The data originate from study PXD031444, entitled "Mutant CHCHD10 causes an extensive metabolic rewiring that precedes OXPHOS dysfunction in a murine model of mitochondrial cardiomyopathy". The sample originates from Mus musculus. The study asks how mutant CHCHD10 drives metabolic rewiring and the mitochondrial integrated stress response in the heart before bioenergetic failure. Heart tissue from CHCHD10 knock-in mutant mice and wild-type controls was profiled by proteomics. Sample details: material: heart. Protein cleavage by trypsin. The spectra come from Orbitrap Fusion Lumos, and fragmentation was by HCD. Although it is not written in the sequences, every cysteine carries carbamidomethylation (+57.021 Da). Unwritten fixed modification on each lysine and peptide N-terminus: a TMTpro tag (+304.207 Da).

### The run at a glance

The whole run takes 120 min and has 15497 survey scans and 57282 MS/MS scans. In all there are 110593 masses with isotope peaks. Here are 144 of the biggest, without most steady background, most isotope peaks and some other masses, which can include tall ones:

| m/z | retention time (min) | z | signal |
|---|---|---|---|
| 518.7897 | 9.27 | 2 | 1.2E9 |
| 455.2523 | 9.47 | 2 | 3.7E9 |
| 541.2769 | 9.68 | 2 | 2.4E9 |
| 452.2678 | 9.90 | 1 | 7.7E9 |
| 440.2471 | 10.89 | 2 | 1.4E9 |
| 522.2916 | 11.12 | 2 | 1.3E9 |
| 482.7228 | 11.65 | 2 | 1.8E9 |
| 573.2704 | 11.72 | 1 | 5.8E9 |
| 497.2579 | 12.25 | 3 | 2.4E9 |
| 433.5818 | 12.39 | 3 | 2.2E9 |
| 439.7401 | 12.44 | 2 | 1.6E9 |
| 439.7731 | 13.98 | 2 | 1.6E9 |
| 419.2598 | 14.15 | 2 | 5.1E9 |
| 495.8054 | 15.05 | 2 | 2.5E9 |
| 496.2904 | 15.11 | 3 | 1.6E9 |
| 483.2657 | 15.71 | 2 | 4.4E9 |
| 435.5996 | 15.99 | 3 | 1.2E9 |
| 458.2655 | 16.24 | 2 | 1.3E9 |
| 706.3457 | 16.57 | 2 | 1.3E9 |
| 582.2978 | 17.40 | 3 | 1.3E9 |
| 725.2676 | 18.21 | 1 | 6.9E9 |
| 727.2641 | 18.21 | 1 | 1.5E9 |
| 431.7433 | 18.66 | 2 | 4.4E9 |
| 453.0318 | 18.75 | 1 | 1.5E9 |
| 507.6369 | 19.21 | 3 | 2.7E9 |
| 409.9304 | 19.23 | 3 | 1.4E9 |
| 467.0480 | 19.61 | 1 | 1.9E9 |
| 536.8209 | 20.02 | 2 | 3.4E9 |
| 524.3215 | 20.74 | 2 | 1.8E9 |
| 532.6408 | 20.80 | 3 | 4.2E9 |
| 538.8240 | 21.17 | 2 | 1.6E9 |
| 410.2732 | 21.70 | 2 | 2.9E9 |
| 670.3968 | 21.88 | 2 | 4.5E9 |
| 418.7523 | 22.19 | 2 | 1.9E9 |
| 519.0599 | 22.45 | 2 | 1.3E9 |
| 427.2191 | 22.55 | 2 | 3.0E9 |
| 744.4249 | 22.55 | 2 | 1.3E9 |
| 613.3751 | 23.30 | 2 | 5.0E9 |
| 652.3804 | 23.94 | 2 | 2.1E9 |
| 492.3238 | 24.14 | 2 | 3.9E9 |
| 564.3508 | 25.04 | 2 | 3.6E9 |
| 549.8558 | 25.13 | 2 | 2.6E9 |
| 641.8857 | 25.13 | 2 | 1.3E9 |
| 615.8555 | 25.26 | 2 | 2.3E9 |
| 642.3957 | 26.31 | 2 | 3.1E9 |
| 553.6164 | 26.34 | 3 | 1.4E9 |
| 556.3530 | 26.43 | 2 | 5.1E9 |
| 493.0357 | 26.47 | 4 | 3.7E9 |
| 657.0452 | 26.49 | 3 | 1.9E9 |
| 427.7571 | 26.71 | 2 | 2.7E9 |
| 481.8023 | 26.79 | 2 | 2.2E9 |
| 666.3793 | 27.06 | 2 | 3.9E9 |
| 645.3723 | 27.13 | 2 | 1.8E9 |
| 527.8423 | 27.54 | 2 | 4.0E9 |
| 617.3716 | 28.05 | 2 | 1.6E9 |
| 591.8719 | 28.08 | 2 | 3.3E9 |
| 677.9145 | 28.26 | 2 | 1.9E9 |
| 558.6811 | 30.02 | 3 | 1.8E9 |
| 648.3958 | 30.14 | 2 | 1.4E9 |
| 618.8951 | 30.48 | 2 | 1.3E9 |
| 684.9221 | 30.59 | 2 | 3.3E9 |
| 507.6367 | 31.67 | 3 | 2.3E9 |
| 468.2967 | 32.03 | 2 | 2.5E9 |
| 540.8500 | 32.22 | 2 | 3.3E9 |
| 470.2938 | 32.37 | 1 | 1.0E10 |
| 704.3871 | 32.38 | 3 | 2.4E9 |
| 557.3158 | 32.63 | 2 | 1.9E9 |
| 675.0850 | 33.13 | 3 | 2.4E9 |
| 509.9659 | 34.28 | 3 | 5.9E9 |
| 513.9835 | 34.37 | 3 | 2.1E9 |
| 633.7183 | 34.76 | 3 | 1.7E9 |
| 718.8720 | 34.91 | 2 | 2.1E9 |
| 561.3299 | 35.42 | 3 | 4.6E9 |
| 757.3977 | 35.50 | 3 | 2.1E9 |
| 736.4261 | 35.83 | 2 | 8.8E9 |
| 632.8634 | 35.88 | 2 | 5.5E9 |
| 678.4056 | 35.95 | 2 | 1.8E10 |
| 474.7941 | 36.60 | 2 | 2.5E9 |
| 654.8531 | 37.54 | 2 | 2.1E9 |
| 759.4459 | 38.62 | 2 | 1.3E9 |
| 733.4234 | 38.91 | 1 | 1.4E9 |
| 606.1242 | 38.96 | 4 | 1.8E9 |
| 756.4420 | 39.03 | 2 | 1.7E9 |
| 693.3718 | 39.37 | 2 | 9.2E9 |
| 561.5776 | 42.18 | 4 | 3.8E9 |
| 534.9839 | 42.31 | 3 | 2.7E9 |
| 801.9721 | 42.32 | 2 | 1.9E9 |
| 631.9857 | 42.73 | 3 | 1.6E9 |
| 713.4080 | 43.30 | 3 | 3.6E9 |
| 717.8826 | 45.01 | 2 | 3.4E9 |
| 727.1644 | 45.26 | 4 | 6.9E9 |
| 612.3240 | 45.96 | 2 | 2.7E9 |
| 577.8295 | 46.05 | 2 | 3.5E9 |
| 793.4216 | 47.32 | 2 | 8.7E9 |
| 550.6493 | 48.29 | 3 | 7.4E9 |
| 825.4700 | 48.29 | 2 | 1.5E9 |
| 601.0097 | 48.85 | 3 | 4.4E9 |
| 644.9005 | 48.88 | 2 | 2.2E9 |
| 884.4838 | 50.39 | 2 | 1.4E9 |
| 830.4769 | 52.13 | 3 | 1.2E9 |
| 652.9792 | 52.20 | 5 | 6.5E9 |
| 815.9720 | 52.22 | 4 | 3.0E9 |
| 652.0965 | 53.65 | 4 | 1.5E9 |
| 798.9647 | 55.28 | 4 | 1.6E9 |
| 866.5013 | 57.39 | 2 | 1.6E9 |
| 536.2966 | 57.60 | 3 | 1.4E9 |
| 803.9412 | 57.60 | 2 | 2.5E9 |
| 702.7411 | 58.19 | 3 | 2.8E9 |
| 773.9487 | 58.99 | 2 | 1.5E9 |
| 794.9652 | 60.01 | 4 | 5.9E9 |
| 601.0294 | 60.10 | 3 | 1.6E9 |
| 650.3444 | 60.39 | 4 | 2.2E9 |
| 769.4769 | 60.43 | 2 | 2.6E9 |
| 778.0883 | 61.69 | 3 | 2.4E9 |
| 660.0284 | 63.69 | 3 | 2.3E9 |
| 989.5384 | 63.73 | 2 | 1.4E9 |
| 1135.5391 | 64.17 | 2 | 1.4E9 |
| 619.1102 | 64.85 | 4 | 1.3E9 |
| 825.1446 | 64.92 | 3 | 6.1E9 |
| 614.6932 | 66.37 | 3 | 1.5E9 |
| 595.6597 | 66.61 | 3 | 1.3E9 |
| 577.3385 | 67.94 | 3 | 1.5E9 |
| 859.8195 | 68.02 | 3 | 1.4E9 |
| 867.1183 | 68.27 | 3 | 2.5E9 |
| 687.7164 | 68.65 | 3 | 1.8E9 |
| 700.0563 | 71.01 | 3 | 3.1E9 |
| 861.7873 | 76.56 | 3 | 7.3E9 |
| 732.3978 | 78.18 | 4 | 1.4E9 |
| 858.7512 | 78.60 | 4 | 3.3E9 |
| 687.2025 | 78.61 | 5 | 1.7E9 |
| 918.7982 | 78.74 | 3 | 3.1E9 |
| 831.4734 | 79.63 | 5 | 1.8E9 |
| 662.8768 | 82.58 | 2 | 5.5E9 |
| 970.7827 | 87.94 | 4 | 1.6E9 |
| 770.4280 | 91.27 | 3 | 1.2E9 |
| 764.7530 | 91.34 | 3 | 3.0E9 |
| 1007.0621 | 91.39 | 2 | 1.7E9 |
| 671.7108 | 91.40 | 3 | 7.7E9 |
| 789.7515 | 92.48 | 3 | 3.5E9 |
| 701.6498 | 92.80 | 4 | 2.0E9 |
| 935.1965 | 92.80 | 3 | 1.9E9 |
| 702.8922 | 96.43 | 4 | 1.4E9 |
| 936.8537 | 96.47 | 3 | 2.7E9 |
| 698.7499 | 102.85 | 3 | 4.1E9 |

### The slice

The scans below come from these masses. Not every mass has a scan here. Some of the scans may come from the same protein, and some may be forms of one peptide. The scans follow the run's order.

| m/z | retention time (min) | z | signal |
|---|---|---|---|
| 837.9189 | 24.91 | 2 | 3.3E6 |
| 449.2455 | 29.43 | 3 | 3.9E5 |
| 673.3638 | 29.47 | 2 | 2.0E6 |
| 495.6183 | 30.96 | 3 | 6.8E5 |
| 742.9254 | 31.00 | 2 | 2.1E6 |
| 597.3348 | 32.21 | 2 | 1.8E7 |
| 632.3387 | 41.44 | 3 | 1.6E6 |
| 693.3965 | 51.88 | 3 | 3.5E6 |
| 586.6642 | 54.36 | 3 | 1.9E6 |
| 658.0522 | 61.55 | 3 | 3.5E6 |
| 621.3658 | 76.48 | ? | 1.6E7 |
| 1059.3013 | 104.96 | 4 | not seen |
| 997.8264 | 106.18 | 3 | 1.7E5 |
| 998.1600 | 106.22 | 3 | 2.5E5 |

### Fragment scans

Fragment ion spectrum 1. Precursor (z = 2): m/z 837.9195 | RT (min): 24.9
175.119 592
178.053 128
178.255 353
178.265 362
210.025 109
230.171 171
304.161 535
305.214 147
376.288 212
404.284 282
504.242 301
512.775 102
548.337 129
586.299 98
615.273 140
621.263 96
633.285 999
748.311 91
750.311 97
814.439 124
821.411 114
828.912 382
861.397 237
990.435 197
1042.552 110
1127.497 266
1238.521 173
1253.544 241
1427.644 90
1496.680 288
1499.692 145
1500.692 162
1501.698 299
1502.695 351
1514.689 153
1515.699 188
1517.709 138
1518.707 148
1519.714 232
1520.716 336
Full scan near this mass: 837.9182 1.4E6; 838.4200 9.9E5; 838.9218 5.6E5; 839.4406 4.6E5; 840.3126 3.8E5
Rank 1: unassigned

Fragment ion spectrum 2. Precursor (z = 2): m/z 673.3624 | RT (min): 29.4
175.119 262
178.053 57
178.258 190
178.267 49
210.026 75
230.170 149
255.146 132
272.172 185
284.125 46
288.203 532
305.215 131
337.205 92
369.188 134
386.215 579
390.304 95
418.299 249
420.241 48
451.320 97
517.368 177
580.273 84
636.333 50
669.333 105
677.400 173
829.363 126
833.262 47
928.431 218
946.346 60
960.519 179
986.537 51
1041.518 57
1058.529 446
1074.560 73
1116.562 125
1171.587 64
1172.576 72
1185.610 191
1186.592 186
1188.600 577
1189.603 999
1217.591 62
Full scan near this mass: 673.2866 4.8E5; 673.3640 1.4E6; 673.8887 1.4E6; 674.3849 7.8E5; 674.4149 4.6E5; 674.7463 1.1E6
Rank 1: LVCPADNPR - 90%
Protein: von Willebrand factor (Vwf, Q8CIZ8)
Peak identities:
175.119  y1
255.146  y2-NH3
272.172  y2
284.125  internal PAD
305.215  tag ion
369.188  y3-NH3
386.215  y3
390.304  a1
418.299  b1
517.368  b2
669.333  y6
677.400  b3
829.363  y7
928.431  y8
960.519  b6
1074.560  b7

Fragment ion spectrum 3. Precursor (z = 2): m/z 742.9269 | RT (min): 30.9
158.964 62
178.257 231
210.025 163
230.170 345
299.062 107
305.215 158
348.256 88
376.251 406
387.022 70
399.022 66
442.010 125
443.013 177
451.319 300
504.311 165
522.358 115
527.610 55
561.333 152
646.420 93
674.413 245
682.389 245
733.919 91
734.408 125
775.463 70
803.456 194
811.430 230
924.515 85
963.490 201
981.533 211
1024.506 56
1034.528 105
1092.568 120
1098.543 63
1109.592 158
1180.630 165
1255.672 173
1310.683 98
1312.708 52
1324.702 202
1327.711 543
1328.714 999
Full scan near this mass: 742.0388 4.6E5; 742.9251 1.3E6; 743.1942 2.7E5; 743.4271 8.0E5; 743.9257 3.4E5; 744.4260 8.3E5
Rank 1: AQGLECAK - 99%
Protein: von Willebrand factor (Vwf, Q8CIZ8)
Peak identities:
305.215  tag ion
348.256  a1
376.251  b1
451.319  y1
504.311  b2
522.358  y2
561.333  b3
646.420  a4
674.413  b4
682.389  y3
733.919  precursor-H2O^2
734.408  precursor-NH3^2
775.463  a5
803.456  b5
811.430  y4
924.515  y5
963.490  b6
981.533  y6
1034.528  b7
1092.568  y7-NH3
1109.592  y7

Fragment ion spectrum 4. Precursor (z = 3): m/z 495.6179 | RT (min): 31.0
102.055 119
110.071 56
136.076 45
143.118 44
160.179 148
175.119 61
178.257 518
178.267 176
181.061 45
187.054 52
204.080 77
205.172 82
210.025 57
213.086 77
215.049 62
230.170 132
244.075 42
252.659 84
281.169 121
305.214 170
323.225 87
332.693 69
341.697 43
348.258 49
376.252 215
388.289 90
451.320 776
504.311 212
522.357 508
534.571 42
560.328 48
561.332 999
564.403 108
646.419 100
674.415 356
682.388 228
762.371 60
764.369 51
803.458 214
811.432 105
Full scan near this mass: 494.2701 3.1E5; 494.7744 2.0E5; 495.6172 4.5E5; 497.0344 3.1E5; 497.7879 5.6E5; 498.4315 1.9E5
The same neutral mass as scan 3, in a different charge state and at about the same time. Shared peaks include scan 3's b2, b3, b4, b5, y1, y2, y3 and y4.
Rank 1: AQGLECAK - 99%
Protein: von Willebrand factor (Vwf, Q8CIZ8)
Peak identities:
102.055  imm(E)
305.214  tag ion
341.697  y3^2
348.258  a1
376.252  b1
451.320  y1
504.311  b2
522.357  y2
561.332  b3
646.419  a4
674.415  b4
682.388  y3
803.458  b5
811.432  y4

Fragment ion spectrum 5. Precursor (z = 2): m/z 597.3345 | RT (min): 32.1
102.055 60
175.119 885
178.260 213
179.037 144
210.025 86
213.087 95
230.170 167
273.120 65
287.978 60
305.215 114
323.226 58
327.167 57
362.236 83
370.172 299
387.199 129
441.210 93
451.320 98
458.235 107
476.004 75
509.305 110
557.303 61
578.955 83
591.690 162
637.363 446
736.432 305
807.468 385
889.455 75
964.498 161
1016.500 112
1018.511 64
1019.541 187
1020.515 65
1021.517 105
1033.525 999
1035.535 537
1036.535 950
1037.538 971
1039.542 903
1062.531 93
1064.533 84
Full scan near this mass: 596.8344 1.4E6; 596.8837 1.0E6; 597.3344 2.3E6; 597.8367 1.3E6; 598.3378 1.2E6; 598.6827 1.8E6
Rank 1: GFQVAPDR - 99%
Protein: Cytoplasmic aconitate hydratase (Aco1, P28271)
Peak identities:
175.119  y1
273.120  y2-NH3
305.215  tag ion
362.236  b1
370.172  y3-NH3
387.199  y3
441.210  y4-NH3
458.235  y4
509.305  b2
557.303  y5
637.363  b3
736.432  b4
807.468  b5
1019.541  b7

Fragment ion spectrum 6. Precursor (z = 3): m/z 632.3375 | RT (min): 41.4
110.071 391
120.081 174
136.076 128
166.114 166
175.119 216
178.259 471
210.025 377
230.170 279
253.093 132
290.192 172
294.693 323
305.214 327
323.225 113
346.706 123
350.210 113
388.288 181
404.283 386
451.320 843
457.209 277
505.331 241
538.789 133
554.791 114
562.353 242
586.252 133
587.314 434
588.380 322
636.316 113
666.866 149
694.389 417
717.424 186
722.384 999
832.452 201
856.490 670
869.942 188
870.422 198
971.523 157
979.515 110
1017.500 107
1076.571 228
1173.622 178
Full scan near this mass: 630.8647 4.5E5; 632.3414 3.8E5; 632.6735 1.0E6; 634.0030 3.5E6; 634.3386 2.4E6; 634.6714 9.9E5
Rank 1: VTGCPPFDEHK - 99%
Protein: von Willebrand factor (Vwf, Q8CIZ8)
Peak identities:
110.071  imm(H)
120.081  imm(F)
294.693  y2^2
305.214  tag ion
350.210  y3-H2O^2
404.283  b1
451.320  y1
457.209  internal PPFD
505.331  b2
538.789  y6^2
562.353  b3
586.252  internal PPFDE
587.314  y7^2
588.380  y2
694.389  a4
717.424  y3
722.384  b4
832.452  y4
979.515  y5
1076.571  y6
1173.622  y7

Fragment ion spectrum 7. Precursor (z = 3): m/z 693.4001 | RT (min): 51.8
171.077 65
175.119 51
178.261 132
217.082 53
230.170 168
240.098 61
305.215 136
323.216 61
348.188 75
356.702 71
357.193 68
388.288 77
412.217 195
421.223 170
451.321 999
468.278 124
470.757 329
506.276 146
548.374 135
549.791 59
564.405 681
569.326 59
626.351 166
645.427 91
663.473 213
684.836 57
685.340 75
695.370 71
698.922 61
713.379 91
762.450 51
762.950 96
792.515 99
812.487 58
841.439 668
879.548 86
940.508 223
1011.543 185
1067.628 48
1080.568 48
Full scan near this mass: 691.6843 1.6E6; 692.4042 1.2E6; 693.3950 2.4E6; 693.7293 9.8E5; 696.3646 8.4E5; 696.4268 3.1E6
Rank 1: YTGSQVASTSEVLK - 90%
Protein: von Willebrand factor (Vwf, Q8CIZ8)
Peak identities:
217.082  internal SE
305.215  tag ion
451.321  y1
468.278  b1
564.405  y2
569.326  b2
626.351  b3
663.473  y3
695.370  b4-H2O
713.379  b4
792.515  y4
841.439  b5
879.548  y5
940.508  b6
1011.543  b7
1067.628  y7
1080.568  b8-H2O

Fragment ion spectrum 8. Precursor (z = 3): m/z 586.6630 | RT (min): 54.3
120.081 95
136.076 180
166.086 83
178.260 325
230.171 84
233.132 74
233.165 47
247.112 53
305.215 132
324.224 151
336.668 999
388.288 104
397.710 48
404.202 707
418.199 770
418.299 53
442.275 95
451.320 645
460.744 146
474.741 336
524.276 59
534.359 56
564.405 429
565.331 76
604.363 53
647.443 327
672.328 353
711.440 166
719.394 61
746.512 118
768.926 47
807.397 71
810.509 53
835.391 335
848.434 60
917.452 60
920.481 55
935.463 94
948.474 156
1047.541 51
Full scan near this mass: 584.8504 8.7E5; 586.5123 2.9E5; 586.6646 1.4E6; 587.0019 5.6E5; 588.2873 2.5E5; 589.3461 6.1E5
Rank 1: HDDYLVM(+15.99)LK - 99%
Protein: RNA transcription, translation and transport factor protein (RTRAF, Q9CQE8)
Peak identities:
136.076  imm(Y)
247.112  internal VM(+15.99)
305.215  tag ion
336.668  b3^2
418.199  b4^2
442.275  b1
451.320  y1
474.741  b5^2
524.276  b6^2
564.405  y2
565.331  precursor-CH4SO^3
647.443  y3-CH4SO
672.328  b3
711.440  y3
746.512  y4-CH4SO
807.397  a4
810.509  y4
835.391  b4
920.481  a5
948.474  b5
1047.541  b6

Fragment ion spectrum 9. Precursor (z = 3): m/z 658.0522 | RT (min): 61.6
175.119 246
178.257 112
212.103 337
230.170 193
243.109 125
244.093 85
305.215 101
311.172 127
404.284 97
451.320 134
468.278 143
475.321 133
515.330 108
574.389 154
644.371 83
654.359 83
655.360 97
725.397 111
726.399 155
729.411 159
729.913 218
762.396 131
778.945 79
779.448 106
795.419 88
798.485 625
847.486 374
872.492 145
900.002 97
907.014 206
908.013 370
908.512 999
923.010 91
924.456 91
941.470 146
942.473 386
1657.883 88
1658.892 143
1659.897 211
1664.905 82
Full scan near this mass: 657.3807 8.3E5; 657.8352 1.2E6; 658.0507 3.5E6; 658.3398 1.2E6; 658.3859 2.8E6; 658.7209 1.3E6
Rank 1: SKEFVEEVIQR - 90%
Protein: von Willebrand factor (Vwf, Q8CIZ8)
Peak identities:
175.119  y1
305.215  tag ion
515.330  y4
644.371  y5
729.411  b7^2
729.913  b7^2 13C
778.945  b8^2
779.448  b8^2 13C
872.492  y7

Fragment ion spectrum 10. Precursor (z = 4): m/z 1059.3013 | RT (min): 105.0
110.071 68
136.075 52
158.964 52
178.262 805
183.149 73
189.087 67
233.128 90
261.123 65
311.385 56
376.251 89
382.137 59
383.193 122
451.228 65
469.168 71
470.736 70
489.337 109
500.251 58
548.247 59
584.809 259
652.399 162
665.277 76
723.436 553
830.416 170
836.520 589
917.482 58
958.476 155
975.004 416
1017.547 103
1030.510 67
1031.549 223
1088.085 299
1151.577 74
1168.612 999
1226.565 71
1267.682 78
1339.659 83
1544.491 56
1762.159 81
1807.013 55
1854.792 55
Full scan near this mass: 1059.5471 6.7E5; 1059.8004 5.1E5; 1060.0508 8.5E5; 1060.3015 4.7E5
Rank 1: ALYAIPGLDYVSHEDILPYTSTDQVPIQHELFER - 90%
Protein: Polymerase delta-interacting protein 2 (Poldip2, Q91VA6)
Peak identities:
110.071  imm(H)
136.075  imm(Y)
189.087  internal TS
233.128  internal PY-CO
261.123  internal PY
376.251  b1
382.137  internal HED
383.193  internal PGLD
451.228  y3
469.168  internal SHED
470.736  y7-H2O^2
489.337  b2
584.809  y9^2
652.399  b3
665.277  internal PYTSTD
723.436  b4
830.416  y6
836.520  b5
917.482  b14^2
958.476  y7
975.004  b15^2
1030.510  y17^2
1031.549  b16^2
1088.085  b17^2
1151.577  y9-NH3
1168.612  y9
1267.682  y10

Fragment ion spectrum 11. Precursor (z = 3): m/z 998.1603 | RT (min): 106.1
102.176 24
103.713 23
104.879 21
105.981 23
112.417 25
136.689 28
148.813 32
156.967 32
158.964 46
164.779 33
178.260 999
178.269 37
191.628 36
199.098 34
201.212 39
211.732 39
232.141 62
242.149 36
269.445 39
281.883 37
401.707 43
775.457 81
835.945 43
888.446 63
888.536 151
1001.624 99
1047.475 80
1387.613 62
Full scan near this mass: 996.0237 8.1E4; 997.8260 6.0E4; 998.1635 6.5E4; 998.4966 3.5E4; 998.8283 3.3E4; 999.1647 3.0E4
Rank 1: ILDELLQTCVDPQDCPVCEVAGR as its M+1 isotope - 90%
Protein: von Willebrand factor (Vwf, Q8CIZ8)
Peak identities:
232.141  y2
775.457  b4
888.536  b5
1001.624  b6
1047.475  y9
1387.613  y12

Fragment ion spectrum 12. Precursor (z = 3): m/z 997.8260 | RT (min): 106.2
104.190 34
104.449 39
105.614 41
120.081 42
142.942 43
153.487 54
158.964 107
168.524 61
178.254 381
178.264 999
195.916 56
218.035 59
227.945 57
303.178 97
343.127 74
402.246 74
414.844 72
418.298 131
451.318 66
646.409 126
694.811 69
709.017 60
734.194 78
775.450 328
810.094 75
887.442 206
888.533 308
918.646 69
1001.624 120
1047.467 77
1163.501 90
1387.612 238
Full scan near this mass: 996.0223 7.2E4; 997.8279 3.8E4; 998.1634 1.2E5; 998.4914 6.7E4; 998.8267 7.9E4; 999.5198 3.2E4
Rank 1: ILDELLQTCVDPQDCPVCEVAGR - 90%
Protein: von Willebrand factor (Vwf, Q8CIZ8)
Peak identities:
303.178  y3
402.246  y4
418.298  b1
646.409  b3
775.450  b4
887.442  y8
888.533  b5
1001.624  b6
1047.467  y9
1387.612  y12

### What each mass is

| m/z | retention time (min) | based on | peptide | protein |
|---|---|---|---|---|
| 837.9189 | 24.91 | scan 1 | not assigned | - |
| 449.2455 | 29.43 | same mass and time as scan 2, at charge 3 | LVCPADNPR | Vwf |
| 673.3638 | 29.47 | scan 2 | LVCPADNPR | Vwf |
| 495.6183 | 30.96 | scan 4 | AQGLECAK | Vwf |
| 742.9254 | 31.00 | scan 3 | AQGLECAK | Vwf |
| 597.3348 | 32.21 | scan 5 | GFQVAPDR | Aco1 |
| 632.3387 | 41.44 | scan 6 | VTGCPPFDEHK | Vwf |
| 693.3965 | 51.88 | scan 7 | YTGSQVASTSEVLK | Vwf |
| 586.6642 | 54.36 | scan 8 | HDDYLVM(+15.99)LK | RTRAF |
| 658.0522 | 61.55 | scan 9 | SKEFVEEVIQR | Vwf |
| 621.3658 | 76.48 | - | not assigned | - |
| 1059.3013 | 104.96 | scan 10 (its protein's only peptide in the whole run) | ALYAIPGLDYVSHEDILPYTSTDQVPIQHELFER | Poldip2 (rests on one peptide) |
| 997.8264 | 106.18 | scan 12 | ILDELLQTCVDPQDCPVCEVAGR | Vwf |
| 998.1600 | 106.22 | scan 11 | ILDELLQTCVDPQDCPVCEVAGR as its M+1 isotope | Vwf |

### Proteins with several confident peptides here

- Scans 2, 3, 4, 6, 7, 9, 11 and 12: 6 peptides of von Willebrand factor (Vwf, Q8CIZ8). These scans cover residues 774-790, 1182-1204, 1349-1362, 1517-1527 and 2690-2700 of its 2813 residues.